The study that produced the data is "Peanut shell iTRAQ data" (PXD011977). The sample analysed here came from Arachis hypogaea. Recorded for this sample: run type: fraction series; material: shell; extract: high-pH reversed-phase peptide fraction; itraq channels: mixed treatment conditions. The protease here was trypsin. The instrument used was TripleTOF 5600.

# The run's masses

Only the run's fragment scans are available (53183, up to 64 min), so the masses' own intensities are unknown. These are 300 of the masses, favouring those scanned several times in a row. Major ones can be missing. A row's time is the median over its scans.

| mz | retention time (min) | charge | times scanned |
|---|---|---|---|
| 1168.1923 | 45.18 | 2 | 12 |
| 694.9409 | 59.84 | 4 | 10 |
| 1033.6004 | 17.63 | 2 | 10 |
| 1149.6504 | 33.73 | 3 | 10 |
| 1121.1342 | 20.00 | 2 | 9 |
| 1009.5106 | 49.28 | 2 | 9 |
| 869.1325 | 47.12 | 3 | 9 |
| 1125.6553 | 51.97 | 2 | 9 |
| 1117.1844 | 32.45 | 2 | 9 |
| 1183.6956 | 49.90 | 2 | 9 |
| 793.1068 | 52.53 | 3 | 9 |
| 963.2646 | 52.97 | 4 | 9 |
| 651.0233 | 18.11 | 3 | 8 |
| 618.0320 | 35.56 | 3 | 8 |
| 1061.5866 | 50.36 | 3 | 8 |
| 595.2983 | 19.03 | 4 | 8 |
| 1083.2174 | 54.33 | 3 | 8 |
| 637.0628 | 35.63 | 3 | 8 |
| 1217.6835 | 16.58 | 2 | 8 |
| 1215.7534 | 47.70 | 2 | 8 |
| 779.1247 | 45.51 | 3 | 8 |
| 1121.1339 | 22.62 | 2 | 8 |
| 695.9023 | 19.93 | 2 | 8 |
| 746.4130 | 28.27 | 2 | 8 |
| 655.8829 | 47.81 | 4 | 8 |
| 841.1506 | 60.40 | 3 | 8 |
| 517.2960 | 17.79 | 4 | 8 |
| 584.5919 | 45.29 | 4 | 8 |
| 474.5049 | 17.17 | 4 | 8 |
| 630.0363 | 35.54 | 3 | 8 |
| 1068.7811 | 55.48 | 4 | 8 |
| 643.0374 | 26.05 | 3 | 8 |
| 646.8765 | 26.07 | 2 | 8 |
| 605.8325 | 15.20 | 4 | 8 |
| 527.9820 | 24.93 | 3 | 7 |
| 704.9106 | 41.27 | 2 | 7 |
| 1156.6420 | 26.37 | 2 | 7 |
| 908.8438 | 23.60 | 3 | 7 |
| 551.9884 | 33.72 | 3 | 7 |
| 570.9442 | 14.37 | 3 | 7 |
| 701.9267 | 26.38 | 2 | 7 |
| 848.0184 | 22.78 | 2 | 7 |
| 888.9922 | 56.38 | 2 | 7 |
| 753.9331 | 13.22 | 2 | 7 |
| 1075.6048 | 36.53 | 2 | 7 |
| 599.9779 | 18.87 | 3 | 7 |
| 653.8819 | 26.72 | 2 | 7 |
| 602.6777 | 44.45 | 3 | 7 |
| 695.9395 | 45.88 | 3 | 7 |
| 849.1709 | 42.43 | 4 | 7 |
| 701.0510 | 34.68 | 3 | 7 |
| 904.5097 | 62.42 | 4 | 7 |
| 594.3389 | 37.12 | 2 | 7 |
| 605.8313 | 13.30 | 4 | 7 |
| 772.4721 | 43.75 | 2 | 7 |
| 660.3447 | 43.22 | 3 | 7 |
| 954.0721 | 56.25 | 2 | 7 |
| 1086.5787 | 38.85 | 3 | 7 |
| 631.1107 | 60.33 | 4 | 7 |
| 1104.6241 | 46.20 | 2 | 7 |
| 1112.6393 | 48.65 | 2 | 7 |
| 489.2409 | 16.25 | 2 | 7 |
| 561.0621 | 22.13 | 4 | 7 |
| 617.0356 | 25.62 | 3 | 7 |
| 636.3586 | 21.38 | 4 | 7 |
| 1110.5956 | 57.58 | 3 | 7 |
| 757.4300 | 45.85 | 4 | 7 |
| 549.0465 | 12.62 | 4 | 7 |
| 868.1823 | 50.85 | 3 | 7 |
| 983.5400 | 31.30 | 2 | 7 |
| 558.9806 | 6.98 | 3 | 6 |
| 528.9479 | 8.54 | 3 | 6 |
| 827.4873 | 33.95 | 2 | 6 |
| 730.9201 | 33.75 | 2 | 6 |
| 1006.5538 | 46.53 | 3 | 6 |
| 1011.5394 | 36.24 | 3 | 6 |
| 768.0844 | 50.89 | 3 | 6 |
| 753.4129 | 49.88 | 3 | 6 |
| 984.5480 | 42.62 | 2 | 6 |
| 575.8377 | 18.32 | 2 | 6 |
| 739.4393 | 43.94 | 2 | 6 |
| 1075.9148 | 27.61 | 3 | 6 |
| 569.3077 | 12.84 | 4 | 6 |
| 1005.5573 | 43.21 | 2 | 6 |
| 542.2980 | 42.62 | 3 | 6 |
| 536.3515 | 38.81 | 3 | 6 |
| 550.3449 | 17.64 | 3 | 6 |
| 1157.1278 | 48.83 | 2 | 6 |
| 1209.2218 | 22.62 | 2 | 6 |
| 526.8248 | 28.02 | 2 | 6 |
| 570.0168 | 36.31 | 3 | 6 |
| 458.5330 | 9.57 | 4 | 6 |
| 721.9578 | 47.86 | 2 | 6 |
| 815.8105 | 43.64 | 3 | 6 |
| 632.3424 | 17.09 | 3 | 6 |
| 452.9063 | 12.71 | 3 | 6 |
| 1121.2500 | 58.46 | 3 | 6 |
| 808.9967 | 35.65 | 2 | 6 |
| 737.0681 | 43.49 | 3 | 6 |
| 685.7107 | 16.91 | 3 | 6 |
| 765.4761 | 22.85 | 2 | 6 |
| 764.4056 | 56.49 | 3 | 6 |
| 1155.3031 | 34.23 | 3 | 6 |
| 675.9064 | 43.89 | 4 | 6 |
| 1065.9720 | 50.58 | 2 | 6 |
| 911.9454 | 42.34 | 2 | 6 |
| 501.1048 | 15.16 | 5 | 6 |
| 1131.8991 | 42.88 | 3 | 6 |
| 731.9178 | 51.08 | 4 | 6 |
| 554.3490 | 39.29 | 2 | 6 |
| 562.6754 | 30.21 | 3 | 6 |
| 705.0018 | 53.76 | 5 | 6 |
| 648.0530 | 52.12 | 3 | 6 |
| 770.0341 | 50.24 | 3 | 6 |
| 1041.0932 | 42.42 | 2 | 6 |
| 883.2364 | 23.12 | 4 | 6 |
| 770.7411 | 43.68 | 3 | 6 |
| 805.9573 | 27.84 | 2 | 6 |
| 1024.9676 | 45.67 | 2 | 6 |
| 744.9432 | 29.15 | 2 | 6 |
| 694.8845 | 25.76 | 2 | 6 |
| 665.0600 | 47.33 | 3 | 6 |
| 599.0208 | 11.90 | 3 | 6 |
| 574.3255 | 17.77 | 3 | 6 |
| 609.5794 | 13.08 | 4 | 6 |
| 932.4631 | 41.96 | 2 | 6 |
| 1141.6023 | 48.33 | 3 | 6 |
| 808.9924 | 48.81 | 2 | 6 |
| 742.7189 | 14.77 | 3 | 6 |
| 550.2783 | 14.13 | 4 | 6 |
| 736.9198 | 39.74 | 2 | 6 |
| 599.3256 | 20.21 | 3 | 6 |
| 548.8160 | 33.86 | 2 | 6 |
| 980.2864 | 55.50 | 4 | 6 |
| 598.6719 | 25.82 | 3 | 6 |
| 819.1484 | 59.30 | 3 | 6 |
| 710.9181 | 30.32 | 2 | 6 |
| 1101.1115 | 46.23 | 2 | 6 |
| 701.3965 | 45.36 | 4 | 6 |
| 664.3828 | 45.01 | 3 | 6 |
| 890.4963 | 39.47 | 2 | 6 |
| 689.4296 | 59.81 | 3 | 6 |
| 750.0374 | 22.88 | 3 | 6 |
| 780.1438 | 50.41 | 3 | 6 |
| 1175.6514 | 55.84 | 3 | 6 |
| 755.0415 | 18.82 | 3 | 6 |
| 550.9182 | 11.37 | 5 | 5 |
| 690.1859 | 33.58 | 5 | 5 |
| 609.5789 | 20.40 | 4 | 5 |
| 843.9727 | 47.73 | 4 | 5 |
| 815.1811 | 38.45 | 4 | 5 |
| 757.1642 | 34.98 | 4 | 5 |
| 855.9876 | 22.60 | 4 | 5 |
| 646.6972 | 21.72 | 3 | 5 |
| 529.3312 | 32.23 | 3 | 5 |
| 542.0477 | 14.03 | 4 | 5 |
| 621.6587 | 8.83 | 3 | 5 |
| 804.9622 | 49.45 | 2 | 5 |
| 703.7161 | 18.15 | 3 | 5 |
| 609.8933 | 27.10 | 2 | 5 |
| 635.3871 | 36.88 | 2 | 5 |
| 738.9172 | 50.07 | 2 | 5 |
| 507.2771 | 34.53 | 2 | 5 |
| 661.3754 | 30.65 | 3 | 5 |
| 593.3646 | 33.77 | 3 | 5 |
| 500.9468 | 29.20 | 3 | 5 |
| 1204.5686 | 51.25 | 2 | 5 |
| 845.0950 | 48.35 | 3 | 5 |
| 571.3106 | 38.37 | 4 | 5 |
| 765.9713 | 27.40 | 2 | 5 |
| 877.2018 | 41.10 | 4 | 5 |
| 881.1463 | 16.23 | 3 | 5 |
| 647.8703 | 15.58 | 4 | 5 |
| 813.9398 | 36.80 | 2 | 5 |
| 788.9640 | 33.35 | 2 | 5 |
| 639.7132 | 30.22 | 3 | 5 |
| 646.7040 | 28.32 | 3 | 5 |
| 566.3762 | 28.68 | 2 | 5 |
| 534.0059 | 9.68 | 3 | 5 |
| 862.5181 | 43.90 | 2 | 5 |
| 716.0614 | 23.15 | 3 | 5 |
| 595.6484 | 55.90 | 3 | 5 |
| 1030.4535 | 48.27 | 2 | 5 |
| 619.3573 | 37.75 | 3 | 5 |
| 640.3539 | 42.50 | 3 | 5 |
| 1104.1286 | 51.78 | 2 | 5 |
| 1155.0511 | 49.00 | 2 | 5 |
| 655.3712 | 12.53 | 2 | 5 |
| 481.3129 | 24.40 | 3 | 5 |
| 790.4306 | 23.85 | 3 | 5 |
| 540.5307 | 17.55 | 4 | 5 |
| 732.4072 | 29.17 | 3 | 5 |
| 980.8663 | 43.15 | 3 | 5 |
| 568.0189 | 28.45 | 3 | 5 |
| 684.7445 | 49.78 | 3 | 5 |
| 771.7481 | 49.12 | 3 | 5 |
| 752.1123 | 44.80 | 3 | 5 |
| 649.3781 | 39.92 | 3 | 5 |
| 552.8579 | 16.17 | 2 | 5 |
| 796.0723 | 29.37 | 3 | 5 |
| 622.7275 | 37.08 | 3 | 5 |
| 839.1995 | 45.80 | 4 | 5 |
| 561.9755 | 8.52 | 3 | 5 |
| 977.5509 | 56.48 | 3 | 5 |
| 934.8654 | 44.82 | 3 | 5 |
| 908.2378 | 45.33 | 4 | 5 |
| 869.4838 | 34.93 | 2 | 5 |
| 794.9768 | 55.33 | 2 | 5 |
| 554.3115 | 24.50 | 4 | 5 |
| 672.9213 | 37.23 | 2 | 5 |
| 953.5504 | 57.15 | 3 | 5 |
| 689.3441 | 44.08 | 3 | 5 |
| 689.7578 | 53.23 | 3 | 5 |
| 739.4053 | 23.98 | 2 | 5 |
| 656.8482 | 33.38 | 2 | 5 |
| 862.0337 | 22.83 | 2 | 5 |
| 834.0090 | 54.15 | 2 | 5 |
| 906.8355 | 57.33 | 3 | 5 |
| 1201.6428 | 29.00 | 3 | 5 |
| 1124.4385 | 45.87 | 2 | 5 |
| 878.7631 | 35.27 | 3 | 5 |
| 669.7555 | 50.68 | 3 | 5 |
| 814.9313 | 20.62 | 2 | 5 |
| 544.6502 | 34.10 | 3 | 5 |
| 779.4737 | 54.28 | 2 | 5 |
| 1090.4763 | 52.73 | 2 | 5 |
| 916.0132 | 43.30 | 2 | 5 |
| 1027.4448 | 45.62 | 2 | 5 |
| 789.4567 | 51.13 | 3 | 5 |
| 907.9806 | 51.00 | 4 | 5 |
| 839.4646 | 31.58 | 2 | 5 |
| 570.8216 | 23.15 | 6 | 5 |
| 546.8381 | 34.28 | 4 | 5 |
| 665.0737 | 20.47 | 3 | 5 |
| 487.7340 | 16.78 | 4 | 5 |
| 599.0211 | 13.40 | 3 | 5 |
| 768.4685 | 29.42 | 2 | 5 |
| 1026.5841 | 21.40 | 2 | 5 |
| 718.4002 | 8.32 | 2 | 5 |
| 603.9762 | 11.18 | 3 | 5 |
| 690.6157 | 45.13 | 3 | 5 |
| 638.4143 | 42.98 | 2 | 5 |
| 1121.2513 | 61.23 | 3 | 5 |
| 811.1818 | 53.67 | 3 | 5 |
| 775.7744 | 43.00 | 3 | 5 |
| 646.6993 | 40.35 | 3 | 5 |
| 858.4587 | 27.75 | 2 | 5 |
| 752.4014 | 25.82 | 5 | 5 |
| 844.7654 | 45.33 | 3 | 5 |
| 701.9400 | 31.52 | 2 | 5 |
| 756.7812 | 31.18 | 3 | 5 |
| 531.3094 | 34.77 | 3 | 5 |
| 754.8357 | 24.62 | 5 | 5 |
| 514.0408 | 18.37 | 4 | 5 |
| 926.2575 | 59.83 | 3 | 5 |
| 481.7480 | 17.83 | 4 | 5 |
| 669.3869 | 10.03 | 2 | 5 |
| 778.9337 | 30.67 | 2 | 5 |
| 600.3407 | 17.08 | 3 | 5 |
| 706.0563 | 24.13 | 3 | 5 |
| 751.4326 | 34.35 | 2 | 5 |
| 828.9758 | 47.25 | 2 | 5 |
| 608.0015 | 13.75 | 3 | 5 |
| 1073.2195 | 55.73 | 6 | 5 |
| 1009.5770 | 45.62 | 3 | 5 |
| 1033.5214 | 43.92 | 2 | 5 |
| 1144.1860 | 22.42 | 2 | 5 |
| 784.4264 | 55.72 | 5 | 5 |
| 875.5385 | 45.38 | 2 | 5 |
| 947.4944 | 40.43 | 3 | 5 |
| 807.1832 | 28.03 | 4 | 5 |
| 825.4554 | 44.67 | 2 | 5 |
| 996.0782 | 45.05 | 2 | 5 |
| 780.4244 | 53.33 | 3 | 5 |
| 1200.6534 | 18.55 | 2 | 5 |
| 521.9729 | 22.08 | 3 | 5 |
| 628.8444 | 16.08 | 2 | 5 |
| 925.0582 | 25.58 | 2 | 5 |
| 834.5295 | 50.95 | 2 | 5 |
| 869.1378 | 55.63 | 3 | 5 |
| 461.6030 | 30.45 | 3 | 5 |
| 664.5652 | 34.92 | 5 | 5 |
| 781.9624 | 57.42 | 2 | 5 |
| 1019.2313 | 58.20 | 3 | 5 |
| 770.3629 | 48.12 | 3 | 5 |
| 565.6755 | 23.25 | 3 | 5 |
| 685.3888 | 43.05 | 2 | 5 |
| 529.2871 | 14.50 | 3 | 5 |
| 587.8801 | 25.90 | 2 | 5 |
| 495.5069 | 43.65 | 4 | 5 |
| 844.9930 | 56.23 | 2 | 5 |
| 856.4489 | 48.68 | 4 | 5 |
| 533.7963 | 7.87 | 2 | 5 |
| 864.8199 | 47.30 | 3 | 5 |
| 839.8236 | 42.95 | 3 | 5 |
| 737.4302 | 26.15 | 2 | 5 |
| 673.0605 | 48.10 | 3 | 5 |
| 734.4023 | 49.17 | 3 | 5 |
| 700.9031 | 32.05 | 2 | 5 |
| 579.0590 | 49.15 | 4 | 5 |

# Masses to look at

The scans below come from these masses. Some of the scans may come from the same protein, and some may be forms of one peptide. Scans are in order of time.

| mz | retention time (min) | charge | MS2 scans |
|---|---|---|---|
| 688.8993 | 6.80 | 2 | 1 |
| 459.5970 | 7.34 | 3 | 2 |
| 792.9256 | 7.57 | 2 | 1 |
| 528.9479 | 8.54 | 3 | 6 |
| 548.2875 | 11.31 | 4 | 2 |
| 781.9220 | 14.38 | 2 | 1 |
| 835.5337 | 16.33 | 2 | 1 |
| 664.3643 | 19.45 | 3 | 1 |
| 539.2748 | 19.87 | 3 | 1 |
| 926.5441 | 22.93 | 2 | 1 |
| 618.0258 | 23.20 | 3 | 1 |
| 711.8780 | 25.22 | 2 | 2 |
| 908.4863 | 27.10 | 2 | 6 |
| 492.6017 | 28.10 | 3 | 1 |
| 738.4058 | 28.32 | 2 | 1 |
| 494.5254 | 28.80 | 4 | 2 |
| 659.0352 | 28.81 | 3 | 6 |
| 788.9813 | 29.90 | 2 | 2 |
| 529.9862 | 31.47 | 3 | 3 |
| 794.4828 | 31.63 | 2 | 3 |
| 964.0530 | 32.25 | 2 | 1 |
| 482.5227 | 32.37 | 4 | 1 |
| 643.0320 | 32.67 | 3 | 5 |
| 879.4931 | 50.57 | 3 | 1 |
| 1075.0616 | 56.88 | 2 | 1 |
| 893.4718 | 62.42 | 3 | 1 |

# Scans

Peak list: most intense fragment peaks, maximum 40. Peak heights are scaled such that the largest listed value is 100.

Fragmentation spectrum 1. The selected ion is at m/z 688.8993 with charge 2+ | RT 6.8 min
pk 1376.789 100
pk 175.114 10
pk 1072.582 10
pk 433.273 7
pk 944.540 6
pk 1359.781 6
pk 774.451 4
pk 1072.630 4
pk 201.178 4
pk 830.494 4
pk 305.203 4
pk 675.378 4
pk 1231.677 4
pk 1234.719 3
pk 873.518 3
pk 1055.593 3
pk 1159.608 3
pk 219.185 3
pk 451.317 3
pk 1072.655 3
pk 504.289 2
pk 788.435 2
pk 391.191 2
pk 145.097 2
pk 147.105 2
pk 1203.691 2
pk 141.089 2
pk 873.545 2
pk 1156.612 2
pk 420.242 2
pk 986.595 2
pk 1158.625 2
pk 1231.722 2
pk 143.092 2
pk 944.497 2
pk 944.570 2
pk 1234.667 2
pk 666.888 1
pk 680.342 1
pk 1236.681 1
Sequences that fit:
* (itraq8)-QNQVVITDR (fairly high)
Annotation:
m/z 391.191: y3
m/z 504.289: y4
m/z 830.494: y7
m/z 944.540: y8
m/z 433.273: b1
m/z 675.378: b3
m/z 774.451: b4
m/z 873.518: b5
m/z 986.595: b6
m/z 1376.789: parent

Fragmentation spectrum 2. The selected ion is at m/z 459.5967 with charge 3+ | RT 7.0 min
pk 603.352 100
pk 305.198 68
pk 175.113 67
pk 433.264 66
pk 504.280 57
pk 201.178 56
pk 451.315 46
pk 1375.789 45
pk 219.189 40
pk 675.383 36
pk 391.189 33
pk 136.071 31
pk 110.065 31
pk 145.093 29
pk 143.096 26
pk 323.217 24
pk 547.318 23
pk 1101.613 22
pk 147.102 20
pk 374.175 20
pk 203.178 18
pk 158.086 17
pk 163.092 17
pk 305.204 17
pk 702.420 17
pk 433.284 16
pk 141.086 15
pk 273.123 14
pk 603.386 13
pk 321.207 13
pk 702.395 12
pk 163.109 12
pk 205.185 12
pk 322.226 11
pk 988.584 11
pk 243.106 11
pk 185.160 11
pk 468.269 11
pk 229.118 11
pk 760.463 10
Sequences that fit:
* (itraq8)-QNQVVITDR (high)
Annotation:
m/z 504.280: y4
m/z 603.352: y5
m/z 702.420: y6
m/z 547.318: b2
m/z 675.383: b3
m/z 273.123: y2-17
m/z 374.175: y3-17

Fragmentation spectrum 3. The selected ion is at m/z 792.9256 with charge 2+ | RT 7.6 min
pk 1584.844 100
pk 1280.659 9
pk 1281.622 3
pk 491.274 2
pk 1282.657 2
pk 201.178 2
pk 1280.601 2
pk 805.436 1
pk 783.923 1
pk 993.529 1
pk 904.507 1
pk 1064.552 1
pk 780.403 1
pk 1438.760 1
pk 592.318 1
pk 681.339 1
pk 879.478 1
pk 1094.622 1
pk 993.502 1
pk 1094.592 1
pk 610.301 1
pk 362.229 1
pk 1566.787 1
Sequences that fit:
* (itraq8)-GESQVVAGTNYR (fairly high)
Annotation:
m/z 610.301: y5
m/z 681.339: y6
m/z 780.403: y7
m/z 879.478: y8
m/z 362.229: b1
m/z 491.274: b2
m/z 805.436: b5
m/z 904.507: b6
m/z 783.923: parent-18^2+

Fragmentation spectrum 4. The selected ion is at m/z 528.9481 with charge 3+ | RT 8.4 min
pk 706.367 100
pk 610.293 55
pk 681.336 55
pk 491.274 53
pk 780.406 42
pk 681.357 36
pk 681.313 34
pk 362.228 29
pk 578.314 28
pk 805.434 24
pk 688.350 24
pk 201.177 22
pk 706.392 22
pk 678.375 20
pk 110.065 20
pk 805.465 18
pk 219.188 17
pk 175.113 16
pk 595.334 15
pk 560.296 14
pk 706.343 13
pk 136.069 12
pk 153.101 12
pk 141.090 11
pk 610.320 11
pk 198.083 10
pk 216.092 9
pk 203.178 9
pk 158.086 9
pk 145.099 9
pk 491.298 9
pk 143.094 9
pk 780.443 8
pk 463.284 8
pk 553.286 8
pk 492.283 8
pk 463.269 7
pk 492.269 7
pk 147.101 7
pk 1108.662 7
The same neutral mass as scan 3, in a different charge state. The peaks in common include scan 3's b1, b2, b5, y5, y6 and y7.
Sequences that fit:
* (itraq8)-GESQVVAGTNYR (high)
Annotation:
m/z 610.293: y5
m/z 681.336: y6
m/z 780.406: y7
m/z 362.228: b1
m/z 491.274: b2
m/z 578.314: b3
m/z 706.367: b4
m/z 805.434: b5
m/z 560.296: b3-18
m/z 688.350: b4-18
m/z 463.284: a2
m/z 678.375: a4

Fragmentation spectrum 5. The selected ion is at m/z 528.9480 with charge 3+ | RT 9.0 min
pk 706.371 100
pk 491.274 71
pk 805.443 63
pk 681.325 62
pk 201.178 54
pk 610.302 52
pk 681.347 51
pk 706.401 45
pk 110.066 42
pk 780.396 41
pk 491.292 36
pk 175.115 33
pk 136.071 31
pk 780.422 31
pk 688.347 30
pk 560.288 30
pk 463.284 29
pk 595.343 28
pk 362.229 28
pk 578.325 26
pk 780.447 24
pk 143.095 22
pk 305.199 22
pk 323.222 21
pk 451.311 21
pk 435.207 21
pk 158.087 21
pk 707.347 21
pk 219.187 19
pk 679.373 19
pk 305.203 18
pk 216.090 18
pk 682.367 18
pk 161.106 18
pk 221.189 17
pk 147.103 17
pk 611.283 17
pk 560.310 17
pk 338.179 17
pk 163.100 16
Same precursor as scan 4. The peaks in common include scan 4's b1, b2, b4, b5, y5, y6 and y7.
Sequences that fit:
* (itraq8)-GESQVVAGTNYR (high)
Annotation:
m/z 175.115: y1
m/z 338.179: y2
m/z 610.302: y5
m/z 681.325: y6
m/z 780.396: y7
m/z 362.229: b1
m/z 491.274: b2
m/z 706.371: b4
m/z 805.443: b5
m/z 560.288: b3-18
m/z 688.347: b4-18
m/z 463.284: a2

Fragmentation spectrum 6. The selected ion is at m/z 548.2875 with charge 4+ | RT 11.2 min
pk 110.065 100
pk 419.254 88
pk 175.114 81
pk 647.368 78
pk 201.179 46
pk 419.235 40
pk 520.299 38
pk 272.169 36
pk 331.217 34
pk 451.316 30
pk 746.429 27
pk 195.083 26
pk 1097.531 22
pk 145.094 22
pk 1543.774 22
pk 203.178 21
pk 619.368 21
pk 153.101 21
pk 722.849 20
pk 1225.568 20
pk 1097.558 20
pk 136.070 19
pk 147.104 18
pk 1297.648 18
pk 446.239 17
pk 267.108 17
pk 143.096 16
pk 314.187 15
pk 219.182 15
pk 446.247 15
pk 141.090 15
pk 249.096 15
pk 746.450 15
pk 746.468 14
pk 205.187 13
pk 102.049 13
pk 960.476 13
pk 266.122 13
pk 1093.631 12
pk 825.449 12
Sequences that fit:
* (itraq8)-NEVVFAEHGAVATDDRR (high)
Annotation:
m/z 331.217: y2
m/z 446.247: y3
m/z 960.476: y9
m/z 1097.558: y10
m/z 1297.648: y12
m/z 722.849: y13^2+
m/z 1543.774: y14
m/z 419.254: b1
m/z 647.368: b3
m/z 746.429: b4
m/z 520.299: a2
m/z 619.368: a3
m/z 266.122: int HGA

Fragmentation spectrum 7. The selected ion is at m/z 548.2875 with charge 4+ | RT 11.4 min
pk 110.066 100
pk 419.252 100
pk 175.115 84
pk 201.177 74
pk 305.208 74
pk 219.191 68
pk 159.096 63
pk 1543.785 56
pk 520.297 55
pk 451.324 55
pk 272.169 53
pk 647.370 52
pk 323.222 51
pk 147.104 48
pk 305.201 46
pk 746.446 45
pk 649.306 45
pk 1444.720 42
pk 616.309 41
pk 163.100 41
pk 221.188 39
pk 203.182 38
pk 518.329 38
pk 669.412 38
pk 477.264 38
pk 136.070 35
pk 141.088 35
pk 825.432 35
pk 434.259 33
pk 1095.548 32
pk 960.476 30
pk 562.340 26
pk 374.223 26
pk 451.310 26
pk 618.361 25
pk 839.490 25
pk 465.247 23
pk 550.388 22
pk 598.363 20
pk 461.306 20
Same precursor as scan 6 and at about the same time. Recurring here: scan 6's b1, b3, b4, y9 and y14.
Sequences that fit:
* (itraq8)-NEVVFAEHGAVATDDRR (fairly high)
Annotation:
m/z 960.476: y9
m/z 649.306: y12^2+
m/z 1444.720: y13
m/z 1543.785: y14
m/z 419.252: b1
m/z 647.370: b3
m/z 746.446: b4
m/z 520.297: a2

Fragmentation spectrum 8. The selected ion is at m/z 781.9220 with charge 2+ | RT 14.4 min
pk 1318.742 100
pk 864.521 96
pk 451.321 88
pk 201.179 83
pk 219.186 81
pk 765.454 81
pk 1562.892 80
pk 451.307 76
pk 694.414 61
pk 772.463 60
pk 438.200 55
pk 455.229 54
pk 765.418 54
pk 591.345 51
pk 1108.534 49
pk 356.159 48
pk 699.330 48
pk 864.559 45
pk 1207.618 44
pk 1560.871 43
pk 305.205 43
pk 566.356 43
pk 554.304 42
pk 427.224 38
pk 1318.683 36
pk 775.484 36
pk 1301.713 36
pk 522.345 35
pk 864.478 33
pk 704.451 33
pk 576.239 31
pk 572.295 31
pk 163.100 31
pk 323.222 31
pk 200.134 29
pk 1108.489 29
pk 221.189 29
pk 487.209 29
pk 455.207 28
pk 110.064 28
Sequences that fit:
* (ac)-AMPSGNVVAQDK(itraq8) (high)
Annotation:
m/z 451.321: y1
m/z 566.356: y2
m/z 694.414: y3
m/z 765.454: y4
m/z 864.521: y5
m/z 1318.742: y10
m/z 699.330: b7
m/z 1301.713: y10-17
m/z 356.159: int PSGN
m/z 455.229: int PSGNV
m/z 554.304: int PSGNVV

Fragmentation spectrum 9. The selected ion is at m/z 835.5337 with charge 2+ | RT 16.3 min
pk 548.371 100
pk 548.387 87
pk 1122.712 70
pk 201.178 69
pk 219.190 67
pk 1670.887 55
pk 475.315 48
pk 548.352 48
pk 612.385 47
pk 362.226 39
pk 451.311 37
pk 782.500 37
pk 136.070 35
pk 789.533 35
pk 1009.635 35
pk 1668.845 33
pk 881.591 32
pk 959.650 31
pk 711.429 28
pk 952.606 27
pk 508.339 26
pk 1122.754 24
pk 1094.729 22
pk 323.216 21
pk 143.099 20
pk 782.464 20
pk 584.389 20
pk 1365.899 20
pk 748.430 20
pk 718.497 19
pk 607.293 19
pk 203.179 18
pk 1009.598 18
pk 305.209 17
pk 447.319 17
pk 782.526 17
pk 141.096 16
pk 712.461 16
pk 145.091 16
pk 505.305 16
Sequences that fit:
* (itraq8)-GLHVAVAGIPK(itraq8) (low)
Annotation:
m/z 451.311: y1
m/z 548.371: y2
m/z 475.315: b2
m/z 612.385: b3
m/z 952.606: b7
m/z 1009.598: b8
m/z 505.305: b8^2+
m/z 1122.712: b9
m/z 447.319: a2
m/z 584.389: a3
m/z 305.209: tag ion

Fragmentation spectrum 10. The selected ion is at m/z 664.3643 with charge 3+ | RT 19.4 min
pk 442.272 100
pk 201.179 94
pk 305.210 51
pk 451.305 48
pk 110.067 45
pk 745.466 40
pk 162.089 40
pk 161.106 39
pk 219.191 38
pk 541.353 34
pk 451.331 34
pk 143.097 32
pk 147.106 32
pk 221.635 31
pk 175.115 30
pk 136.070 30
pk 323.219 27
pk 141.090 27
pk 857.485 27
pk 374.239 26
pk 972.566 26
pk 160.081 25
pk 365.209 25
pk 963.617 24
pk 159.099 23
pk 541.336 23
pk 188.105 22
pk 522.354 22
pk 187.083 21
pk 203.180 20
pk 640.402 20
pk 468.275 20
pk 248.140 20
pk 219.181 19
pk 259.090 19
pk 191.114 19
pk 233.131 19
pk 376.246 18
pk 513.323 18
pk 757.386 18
Sequences that fit:
* (itraq8)-HVVFGQVVEGM(ox)DVVR (fairly high)
Annotation:
m/z 175.115: y1
m/z 442.272: b1
m/z 221.635: b1^2+
m/z 541.336: b2
m/z 640.402: b3
m/z 972.566: b6
m/z 305.210: tag ion

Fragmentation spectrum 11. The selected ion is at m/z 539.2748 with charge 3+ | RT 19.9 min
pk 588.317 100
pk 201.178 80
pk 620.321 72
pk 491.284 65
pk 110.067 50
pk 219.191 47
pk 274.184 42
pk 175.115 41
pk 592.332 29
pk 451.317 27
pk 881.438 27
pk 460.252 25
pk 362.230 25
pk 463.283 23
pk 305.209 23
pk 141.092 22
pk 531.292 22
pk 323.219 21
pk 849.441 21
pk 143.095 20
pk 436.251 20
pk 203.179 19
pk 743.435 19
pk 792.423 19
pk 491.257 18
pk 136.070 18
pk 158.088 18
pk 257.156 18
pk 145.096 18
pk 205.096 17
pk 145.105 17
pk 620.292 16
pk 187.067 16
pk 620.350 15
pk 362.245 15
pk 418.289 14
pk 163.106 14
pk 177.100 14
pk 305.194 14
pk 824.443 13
Sequences that fit:
* (itraq8)-GEEFGGFGAGEVR (high)
Annotation:
m/z 274.184: y2
m/z 460.252: y4
m/z 531.292: y5
m/z 588.317: y6
m/z 362.230: b1
m/z 491.284: b2
m/z 620.321: b3
m/z 881.438: b6
m/z 463.283: a2
m/z 592.332: a3

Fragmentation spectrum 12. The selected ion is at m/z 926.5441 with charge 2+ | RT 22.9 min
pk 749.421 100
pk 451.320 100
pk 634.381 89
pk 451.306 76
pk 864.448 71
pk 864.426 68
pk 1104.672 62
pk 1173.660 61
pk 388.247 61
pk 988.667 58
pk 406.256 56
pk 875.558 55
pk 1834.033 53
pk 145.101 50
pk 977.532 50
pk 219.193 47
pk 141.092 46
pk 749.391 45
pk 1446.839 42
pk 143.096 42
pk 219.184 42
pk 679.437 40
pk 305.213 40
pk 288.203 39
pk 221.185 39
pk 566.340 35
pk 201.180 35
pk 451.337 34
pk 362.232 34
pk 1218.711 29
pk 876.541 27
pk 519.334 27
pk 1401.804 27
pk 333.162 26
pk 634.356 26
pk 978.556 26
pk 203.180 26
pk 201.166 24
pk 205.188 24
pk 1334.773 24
Sequences that fit:
* (itraq8)-TIDN(deam)DIPVIDK(itraq8) (high)
Annotation:
m/z 451.320: y1
m/z 566.340: y2
m/z 679.437: y3
m/z 875.558: y5
m/z 1218.711: y8
m/z 406.256: b1
m/z 634.381: b3
m/z 749.391: b4
m/z 864.426: b5
m/z 305.213: tag ion

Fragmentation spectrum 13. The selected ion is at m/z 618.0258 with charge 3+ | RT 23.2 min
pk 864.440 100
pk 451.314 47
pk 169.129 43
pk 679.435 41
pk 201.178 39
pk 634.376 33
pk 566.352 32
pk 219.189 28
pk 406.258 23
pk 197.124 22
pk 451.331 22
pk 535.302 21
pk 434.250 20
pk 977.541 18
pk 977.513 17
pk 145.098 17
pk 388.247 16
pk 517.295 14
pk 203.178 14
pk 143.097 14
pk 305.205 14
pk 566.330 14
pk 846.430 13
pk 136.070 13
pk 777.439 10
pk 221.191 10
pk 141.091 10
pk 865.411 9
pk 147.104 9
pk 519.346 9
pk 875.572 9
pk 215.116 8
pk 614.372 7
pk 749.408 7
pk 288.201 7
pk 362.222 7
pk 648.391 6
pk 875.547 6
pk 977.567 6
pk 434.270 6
Same neutral mass as scan 12, in a different charge state and at about the same time. The peaks in common include that scan's b1, b3, b4, b5, y1, y2, y3 and y5.
Sequences that fit:
* (itraq8)-TIDN(deam)DIPVIDK(itraq8) (high)
Annotation:
m/z 451.314: y1
m/z 566.352: y2
m/z 679.435: y3
m/z 875.547: y5
m/z 406.258: b1
m/z 519.346: b2
m/z 634.376: b3
m/z 749.408: b4
m/z 864.440: b5
m/z 977.513: b6
m/z 846.430: b5-18

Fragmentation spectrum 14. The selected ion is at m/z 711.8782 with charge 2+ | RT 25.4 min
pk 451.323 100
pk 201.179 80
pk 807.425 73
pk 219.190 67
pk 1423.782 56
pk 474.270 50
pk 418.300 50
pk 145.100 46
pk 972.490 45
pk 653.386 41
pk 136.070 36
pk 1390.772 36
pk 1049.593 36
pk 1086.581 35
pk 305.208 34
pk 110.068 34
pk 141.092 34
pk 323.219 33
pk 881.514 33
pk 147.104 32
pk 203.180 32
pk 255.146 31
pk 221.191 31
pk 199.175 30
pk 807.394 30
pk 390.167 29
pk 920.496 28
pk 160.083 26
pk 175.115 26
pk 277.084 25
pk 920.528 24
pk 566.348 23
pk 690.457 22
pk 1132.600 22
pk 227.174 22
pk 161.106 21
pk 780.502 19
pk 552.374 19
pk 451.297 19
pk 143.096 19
Sequences that fit:
* IIM(ox)ELFADTTPR (medium)
Annotation:
m/z 474.270: y4
m/z 807.394: y7
m/z 920.496: y8
m/z 227.174: b2
m/z 255.146: y2-17

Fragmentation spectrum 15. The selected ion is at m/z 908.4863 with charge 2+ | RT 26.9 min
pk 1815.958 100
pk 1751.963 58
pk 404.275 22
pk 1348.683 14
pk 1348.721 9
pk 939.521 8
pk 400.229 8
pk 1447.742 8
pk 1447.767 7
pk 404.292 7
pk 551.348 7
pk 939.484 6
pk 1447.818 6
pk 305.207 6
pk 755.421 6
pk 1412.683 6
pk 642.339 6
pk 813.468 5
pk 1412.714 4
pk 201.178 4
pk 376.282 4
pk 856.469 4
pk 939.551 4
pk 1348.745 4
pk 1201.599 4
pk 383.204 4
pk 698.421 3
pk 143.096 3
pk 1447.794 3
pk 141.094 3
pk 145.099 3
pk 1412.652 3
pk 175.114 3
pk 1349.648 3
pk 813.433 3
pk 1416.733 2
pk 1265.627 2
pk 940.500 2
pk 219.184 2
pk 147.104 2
Sequences that fit:
* (itraq8)-VFFDM(ox)TIGGQPAGR (high)
Annotation:
m/z 400.229: y4
m/z 642.339: y7
m/z 755.421: y8
m/z 856.469: y9
m/z 1412.652: y13
m/z 404.275: b1
m/z 551.348: b2
m/z 698.421: b3
m/z 813.433: b4
m/z 1416.733: b10
m/z 383.204: y4-17
m/z 1201.599: y12-64
m/z 376.282: a1

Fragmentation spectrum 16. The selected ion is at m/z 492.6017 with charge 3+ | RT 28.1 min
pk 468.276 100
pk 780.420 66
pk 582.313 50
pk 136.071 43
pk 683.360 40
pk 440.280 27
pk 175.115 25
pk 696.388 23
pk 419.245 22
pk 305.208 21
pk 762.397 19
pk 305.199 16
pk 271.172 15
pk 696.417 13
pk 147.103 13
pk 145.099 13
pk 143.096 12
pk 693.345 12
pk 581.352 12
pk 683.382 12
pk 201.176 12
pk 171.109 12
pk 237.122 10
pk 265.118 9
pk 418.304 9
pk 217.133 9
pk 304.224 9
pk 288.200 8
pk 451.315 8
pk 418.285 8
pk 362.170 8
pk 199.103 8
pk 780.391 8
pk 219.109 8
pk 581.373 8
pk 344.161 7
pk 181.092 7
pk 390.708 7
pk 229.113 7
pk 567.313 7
Sequences that fit:
* (itraq8)-YIDPTYMIR (high)
Annotation:
m/z 288.200: y2
m/z 419.245: y3
m/z 582.313: y4
m/z 683.360: y5
m/z 780.420: y6
m/z 390.708: y6^2+
m/z 468.276: b1
m/z 581.352: b2
m/z 696.388: b3
m/z 271.172: y2-17
m/z 762.397: y6-18
m/z 440.280: a1
m/z 237.122: int TY-28
m/z 265.118: int TY
m/z 344.161: int PTY-18
m/z 362.170: int PTY

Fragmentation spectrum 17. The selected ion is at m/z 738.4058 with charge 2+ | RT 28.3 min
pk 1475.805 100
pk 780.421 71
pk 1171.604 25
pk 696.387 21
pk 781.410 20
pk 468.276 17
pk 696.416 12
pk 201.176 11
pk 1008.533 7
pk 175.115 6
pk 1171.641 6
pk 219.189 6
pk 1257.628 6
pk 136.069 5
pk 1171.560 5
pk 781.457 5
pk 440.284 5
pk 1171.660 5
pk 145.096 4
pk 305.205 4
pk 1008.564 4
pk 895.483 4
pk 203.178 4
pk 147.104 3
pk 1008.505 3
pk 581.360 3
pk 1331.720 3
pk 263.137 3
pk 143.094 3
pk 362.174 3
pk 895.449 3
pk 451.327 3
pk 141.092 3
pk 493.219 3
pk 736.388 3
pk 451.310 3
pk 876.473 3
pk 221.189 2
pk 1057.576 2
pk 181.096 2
Same neutral mass as scan 16, in a different charge state and at about the same time. The peaks in common include scan 16's b1, b2, b3 and y6.
Sequences that fit:
* (itraq8)-YIDPTYMIR (fairly high)
Annotation:
m/z 780.421: y6
m/z 895.449: y7
m/z 1008.505: y8
m/z 468.276: b1
m/z 581.360: b2
m/z 696.387: b3
m/z 876.473: b5-18
m/z 440.284: a1
m/z 362.174: int PTY

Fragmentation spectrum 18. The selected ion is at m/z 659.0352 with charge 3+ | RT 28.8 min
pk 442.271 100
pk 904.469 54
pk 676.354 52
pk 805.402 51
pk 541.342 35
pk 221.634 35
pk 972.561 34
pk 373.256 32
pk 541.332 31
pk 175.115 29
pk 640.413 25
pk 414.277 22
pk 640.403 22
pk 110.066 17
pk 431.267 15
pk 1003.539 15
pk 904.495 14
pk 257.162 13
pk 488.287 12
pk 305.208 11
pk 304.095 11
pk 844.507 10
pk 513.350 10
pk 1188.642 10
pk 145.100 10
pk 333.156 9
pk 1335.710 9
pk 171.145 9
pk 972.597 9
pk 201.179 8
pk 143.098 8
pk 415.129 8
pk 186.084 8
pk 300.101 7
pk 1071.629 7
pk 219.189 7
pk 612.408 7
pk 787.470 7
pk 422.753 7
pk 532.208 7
Against scan 10, the neutral mass is about 15.99 Da lighter. Recurring here: scan 10's b1, b2, b3 and b6.
Sequences that fit:
* (itraq8)-HVVFGQVVEGMDVVR (high)
Annotation:
m/z 373.256: y3
m/z 488.287: y4
m/z 676.354: y6
m/z 805.402: y7
m/z 904.469: y8
m/z 1003.539: y9
m/z 442.271: b1
m/z 541.342: b2
m/z 640.413: b3
m/z 787.470: b4
m/z 844.507: b5
m/z 422.753: b5^2+
m/z 972.561: b6
m/z 1071.629: b7
m/z 257.162: y2-17
m/z 414.277: a1
m/z 513.350: a2
m/z 612.408: a3
m/z 333.156: int FGQ

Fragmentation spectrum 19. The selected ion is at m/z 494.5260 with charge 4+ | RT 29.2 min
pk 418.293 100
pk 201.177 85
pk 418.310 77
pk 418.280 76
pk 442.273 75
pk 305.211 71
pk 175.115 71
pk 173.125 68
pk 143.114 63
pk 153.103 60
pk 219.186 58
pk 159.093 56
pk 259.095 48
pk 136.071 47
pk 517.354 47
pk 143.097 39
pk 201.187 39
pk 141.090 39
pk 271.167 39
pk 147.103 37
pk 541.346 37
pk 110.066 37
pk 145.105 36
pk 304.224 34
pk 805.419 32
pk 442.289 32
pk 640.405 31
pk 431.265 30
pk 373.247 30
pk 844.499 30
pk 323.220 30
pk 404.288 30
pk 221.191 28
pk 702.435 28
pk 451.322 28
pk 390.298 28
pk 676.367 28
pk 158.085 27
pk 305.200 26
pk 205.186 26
The same neutral mass as scan 18, at another charge and at about the same time. Shared peaks include that scan's b1, b2, b3 and b5.
Sequences that fit:
* (itraq8)-HVVFGQVVEGMDVVR (fairly high)
Annotation:
m/z 442.273: b1
m/z 541.346: b2
m/z 640.405: b3
m/z 844.499: b5
m/z 305.211: tag ion

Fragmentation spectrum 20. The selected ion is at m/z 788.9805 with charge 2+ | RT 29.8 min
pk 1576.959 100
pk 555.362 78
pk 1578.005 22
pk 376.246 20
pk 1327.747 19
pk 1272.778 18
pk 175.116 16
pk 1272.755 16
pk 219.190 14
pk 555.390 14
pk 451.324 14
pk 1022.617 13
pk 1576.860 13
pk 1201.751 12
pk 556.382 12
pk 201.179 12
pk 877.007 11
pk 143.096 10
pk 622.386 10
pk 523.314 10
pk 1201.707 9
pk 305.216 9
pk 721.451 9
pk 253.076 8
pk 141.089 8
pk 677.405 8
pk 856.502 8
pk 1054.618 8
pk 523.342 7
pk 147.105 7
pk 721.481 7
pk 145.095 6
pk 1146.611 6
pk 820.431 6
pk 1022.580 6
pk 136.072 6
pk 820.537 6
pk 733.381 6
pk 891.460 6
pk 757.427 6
Sequences that fit:
* (itraq8)-AFVVVSDPIVAR (high)
Annotation:
m/z 175.116: y1
m/z 555.362: y5
m/z 757.427: y7
m/z 856.502: y8
m/z 1054.618: y10
m/z 1201.707: y11
m/z 376.246: b1
m/z 523.314: b2
m/z 622.386: b3
m/z 721.451: b4
m/z 820.537: b5
m/z 1022.580: b7

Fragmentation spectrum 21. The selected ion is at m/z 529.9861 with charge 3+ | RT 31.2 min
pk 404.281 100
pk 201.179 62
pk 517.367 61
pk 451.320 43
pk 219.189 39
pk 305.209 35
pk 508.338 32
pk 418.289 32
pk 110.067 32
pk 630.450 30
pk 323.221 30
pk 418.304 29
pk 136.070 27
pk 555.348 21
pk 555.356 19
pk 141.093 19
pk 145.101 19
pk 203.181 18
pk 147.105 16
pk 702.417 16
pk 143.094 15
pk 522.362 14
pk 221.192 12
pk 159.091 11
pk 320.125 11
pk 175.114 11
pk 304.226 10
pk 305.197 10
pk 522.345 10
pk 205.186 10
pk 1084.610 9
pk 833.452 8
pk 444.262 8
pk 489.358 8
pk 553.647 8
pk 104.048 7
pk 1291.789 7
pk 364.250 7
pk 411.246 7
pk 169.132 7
Sequences that fit:
* (itraq8)-VIIFGDMGK(itraq8) (high)
Annotation:
m/z 451.320: y1
m/z 508.338: y2
m/z 404.281: b1
m/z 517.367: b2
m/z 630.450: b3
m/z 320.125: int FGD

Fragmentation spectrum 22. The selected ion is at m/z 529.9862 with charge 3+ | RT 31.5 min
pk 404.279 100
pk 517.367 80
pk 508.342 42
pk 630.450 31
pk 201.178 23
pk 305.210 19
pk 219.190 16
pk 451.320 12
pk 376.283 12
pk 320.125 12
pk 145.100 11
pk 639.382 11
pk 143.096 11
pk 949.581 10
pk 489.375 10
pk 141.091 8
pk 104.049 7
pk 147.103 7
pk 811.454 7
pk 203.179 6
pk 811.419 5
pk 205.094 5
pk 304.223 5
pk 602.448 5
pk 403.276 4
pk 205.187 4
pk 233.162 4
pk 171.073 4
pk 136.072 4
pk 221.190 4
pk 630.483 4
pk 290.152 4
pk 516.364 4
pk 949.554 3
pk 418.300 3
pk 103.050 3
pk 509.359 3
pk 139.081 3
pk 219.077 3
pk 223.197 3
Same precursor as scan 21 and at about the same time. The peaks in common include scan 21's b1, b2, b3, y1 and y2.
Sequences that fit:
* (itraq8)-VIIFGDMGK(itraq8) (high)
Annotation:
m/z 451.320: y1
m/z 508.342: y2
m/z 639.382: y3
m/z 404.279: b1
m/z 517.367: b2
m/z 630.450: b3
m/z 376.283: a1
m/z 489.375: a2
m/z 602.448: a3
m/z 320.125: int FGD

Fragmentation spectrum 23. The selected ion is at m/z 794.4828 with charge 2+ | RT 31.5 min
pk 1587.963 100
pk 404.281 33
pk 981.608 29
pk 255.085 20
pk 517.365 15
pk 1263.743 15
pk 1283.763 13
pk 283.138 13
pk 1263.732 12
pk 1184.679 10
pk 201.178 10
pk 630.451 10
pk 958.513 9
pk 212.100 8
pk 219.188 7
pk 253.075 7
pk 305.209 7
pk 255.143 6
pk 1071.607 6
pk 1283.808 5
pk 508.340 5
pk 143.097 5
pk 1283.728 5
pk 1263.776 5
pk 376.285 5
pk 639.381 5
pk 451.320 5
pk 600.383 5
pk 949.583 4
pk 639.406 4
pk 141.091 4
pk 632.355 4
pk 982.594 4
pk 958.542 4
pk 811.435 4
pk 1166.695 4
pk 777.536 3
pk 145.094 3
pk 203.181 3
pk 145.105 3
The same neutral mass as scan 22, in a different charge state and at about the same time. Recurring here: that scan's b1, b2, b3, y1, y2 and y3.
Sequences that fit:
* (itraq8)-VIIFGDMGK(itraq8) (high)
Annotation:
m/z 451.320: y1
m/z 508.340: y2
m/z 639.381: y3
m/z 811.435: y5
m/z 958.513: y6
m/z 1184.679: y8
m/z 404.281: b1
m/z 517.365: b2
m/z 630.451: b3
m/z 949.583: b6
m/z 376.285: a1

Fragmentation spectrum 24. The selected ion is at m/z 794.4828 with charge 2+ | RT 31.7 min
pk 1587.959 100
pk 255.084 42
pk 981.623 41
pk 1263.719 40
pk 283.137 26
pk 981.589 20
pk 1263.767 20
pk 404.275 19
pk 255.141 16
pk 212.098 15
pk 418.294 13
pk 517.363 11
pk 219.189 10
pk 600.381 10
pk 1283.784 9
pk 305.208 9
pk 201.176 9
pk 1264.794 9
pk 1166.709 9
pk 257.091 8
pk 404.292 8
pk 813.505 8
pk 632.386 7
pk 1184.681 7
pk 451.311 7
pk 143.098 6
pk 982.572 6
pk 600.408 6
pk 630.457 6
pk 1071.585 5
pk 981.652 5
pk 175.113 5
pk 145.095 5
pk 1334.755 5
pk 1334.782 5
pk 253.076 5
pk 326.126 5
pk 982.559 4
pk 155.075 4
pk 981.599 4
The same precursor as scan 23 and at about the same time. The peaks in common include scan 23's b1, b2, b3, y1 and y8.
Sequences that fit:
* (itraq8)-VIIFGDMGK(itraq8) (fairly high)
Annotation:
m/z 451.311: y1
m/z 1071.585: y7
m/z 1184.681: y8
m/z 404.275: b1
m/z 517.363: b2
m/z 630.457: b3

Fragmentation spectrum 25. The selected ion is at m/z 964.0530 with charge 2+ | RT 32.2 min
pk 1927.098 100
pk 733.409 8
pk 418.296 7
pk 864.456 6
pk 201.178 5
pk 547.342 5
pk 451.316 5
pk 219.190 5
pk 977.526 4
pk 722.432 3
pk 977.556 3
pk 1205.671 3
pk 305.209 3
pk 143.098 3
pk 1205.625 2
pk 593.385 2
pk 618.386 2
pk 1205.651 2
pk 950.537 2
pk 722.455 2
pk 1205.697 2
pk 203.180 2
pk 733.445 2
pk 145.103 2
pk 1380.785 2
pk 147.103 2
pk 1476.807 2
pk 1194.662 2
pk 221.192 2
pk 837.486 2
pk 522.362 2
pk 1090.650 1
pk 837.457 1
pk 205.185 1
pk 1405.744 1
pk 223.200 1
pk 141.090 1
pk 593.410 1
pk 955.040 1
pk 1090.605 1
Sequences that fit:
* (itraq8)-LEADMLLDEAAK(itraq8) (high)
Annotation:
m/z 451.316: y1
m/z 522.362: y2
m/z 593.385: y3
m/z 722.432: y4
m/z 837.457: y5
m/z 950.537: y6
m/z 1194.662: y8
m/z 418.296: b1
m/z 547.342: b2
m/z 618.386: b3
m/z 733.409: b4
m/z 864.456: b5
m/z 977.526: b6
m/z 1090.605: b7
m/z 1205.651: b8
m/z 1405.744: b10
m/z 955.040: parent-18^2+
m/z 305.209: tag ion

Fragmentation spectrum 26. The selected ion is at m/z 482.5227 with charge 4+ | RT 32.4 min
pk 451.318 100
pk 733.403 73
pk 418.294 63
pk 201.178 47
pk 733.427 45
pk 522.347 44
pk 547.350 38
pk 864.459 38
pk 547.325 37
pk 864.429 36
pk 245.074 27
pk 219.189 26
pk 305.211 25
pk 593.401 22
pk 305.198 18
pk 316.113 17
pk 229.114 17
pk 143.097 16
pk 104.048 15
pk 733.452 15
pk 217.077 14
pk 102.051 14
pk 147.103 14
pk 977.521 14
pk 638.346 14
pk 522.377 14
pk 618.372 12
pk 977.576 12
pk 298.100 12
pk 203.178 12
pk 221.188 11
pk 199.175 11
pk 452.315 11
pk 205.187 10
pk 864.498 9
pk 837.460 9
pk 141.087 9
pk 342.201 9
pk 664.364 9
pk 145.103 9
Same neutral mass as scan 25, in a different charge state and at about the same time. Recurring here: that scan's b1, b2, b3, b4, b5, b6, y1 and y5.
Sequences that fit:
* (itraq8)-LEADMLLDEAAK(itraq8) (high)
Annotation:
m/z 451.318: y1
m/z 522.347: y2
m/z 593.401: y3
m/z 837.460: y5
m/z 418.294: b1
m/z 547.350: b2
m/z 618.372: b3
m/z 733.403: b4
m/z 864.459: b5
m/z 977.521: b6
m/z 316.113: int EAD
m/z 342.201: int LLD
m/z 305.211: tag ion

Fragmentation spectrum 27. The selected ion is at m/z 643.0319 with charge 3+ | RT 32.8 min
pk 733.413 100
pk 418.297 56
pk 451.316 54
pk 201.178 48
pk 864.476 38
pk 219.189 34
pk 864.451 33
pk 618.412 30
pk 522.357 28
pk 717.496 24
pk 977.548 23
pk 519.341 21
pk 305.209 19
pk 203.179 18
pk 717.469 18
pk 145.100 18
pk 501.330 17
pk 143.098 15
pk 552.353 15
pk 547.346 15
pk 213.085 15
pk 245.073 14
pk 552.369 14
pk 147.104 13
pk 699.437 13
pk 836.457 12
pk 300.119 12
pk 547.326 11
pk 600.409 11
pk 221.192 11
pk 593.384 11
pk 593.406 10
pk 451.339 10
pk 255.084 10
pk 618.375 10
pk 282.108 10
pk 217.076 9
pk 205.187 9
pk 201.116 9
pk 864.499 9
The same neutral mass as scan 26, in a different charge state and at about the same time. Shared peaks include scan 26's b1, b2, b3, b4, b5, y1 and y2.
Sequences that fit:
* (itraq8)-LEADMLLDEAAK(itraq8) (high)
Annotation:
m/z 451.316: y1
m/z 522.357: y2
m/z 593.384: y3
m/z 418.297: b1
m/z 547.346: b2
m/z 618.375: b3
m/z 733.413: b4
m/z 864.451: b5
m/z 519.341: a2

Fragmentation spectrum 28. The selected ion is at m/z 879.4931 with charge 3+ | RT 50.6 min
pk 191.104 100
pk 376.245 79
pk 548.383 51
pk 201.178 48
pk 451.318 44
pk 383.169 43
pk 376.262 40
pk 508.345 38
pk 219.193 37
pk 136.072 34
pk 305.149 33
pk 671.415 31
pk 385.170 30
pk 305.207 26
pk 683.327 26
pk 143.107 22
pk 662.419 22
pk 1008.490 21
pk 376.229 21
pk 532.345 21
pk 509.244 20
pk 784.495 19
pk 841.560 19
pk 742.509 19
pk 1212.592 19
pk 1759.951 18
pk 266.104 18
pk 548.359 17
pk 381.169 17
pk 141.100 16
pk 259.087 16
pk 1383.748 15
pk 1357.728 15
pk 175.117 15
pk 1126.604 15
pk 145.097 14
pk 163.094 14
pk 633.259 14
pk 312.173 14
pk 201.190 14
Sequences that fit:
* (itraq8)-APGTTM(ox)EFGVALVEQLYGK(itraq8) as its M+1 isotope (low)
* (itraq8)-AP(ox)GTTMEFGVALVEQLYGK(itraq8) as its M+1 isotope (very low)
Too few site-determining ions to place the modification firmly.
Annotation for the leading candidate:
m/z 451.318: y1
m/z 508.345: y2
m/z 671.415: y3
m/z 784.495: y4
m/z 376.245: b1
m/z 1008.490: b7
m/z 1212.592: b9
m/z 633.259: int PGTTM(ox)E

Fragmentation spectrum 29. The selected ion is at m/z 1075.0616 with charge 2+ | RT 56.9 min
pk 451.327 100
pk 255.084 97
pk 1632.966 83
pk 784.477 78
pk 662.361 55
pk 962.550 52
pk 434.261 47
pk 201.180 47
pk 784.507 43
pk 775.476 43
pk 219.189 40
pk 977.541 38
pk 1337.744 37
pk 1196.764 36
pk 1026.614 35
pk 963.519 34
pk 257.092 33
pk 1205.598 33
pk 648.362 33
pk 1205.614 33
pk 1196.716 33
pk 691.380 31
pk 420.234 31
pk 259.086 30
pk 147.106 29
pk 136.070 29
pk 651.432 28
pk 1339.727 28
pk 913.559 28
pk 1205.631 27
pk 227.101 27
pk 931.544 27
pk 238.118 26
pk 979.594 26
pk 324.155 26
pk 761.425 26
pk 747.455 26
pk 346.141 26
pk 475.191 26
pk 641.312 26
Sequences that fit: no peptide assigned

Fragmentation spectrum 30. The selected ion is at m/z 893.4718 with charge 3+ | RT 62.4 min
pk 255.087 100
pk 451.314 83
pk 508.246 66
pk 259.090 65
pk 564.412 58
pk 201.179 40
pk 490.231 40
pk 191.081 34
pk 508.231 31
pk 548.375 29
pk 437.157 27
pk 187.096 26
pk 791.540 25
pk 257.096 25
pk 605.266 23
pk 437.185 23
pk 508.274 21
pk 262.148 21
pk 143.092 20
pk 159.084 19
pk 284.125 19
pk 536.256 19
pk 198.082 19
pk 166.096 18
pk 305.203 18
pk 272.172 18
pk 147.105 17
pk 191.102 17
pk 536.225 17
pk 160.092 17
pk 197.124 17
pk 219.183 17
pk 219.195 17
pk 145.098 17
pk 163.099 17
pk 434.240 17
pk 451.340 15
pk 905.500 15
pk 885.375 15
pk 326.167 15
Sequences that fit: none found

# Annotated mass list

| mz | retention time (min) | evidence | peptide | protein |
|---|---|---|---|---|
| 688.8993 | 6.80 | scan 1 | (itraq8)-QNQVVITDR | a variant or close relative of PFK |
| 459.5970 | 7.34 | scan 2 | (itraq8)-QNQVVITDR | a variant or close relative of PFK |
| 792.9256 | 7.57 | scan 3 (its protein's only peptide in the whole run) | (itraq8)-GESQVVAGTNYR | Cystatin domain-containing protein (A0A444ZCY5) (rests on one peptide) |
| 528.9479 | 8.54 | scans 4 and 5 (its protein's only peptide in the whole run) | (itraq8)-GESQVVAGTNYR | Cystatin domain-containing protein (A0A444ZCY5) (rests on one peptide) |
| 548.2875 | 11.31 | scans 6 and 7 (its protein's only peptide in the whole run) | (itraq8)-NEVVFAEHGAVATDDRR | Glutathione hydrolase (A0A445B8M8) (rests on one peptide) |
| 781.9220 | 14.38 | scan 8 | (ac)-AMPSGNVVAQDK(itraq8) | Alpha-ketoglutarate-dependent dioxygenase AlkB-like domain-containing protein (A0A444ZST5) |
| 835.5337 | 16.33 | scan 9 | (itraq8)-GLHVAVAGIPK(itraq8) (uncertain) | a variant or close relative of PFK, if the peptide is right |
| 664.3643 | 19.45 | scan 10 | (itraq8)-HVVFGQVVEGM(ox)DVVR | Peptidyl-prolyl cis-trans isomerase (A0A445BCL3) |
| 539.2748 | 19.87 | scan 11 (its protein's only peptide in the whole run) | (itraq8)-GEEFGGFGAGEVR | Late embryogenesis abundant protein ECP63-like domain-containing protein (A0A445E780) (rests on one peptide) |
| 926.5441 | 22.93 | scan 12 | (itraq8)-TIDN(deam)DIPVIDK(itraq8) | PFK |
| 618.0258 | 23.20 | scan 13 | (itraq8)-TIDN(deam)DIPVIDK(itraq8) | PFK |
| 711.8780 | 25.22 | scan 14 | IIM(ox)ELFADTTPR (uncertain) | Peptidyl-prolyl cis-trans isomerase (A0A445BCL3), if the peptide is right |
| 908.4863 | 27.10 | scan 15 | (itraq8)-VFFDM(ox)TIGGQPAGR | Peptidyl-prolyl cis-trans isomerase (A0A445BCL3) |
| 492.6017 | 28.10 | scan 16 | (itraq8)-YIDPTYMIR | PFK |
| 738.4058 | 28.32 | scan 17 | (itraq8)-YIDPTYMIR | PFK |
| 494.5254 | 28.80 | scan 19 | (itraq8)-HVVFGQVVEGMDVVR | Peptidyl-prolyl cis-trans isomerase (A0A445BCL3) |
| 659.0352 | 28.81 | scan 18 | (itraq8)-HVVFGQVVEGMDVVR | Peptidyl-prolyl cis-trans isomerase (A0A445BCL3) |
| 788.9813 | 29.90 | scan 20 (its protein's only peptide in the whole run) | (itraq8)-AFVVVSDPIVAR | Cytochrome P450 (A0A444Z8E9) (rests on one peptide) |
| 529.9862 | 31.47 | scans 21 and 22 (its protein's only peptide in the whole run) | (itraq8)-VIIFGDMGK(itraq8) | Purple acid phosphatase (A0A445C231) (rests on one peptide) |
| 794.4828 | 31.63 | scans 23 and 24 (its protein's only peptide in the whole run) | (itraq8)-VIIFGDMGK(itraq8) | Purple acid phosphatase (A0A445C231) (rests on one peptide) |
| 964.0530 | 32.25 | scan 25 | (itraq8)-LEADMLLDEAAK(itraq8) | DJ-1/PfpI domain-containing protein (A0A444Y3Z7) |
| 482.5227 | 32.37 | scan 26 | (itraq8)-LEADMLLDEAAK(itraq8) | DJ-1/PfpI domain-containing protein (A0A444Y3Z7) |
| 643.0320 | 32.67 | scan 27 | (itraq8)-LEADMLLDEAAK(itraq8) | DJ-1/PfpI domain-containing protein (A0A444Y3Z7) |
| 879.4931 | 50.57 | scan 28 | (itraq8)-APGTTM(ox)EFGVALVEQLYGK(itraq8) as its M+1 isotope (site uncertain) | DJ-1/PfpI domain-containing protein (A0A444Y3Z7) |
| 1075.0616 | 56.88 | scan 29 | unlabelled | - |
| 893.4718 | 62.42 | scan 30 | unlabelled | - |

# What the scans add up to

- Scans 1, 2, 12, 13, 16 and 17: 3 peptides of ATP-dependent 6-phosphofructokinase (PFK, A0A445D399) or of its close relatives. Scan 9 may belong here too.
- Scans 10, 15, 18 and 19: 2 peptides of Peptidyl-prolyl cis-trans isomerase (Ahy_A09g041385, A0A445BCL3). These scans cover residues 6-19 and 133-147 of its 172 residues. Scan 14 may belong here too.
- Scans 25, 26, 27 and 28: 2 peptides of DJ-1/PfpI domain-containing protein (Ahy_B08g092399, A0A444Y3Z7). These scans cover residues 195-213 and 297-308 of its 431 residues.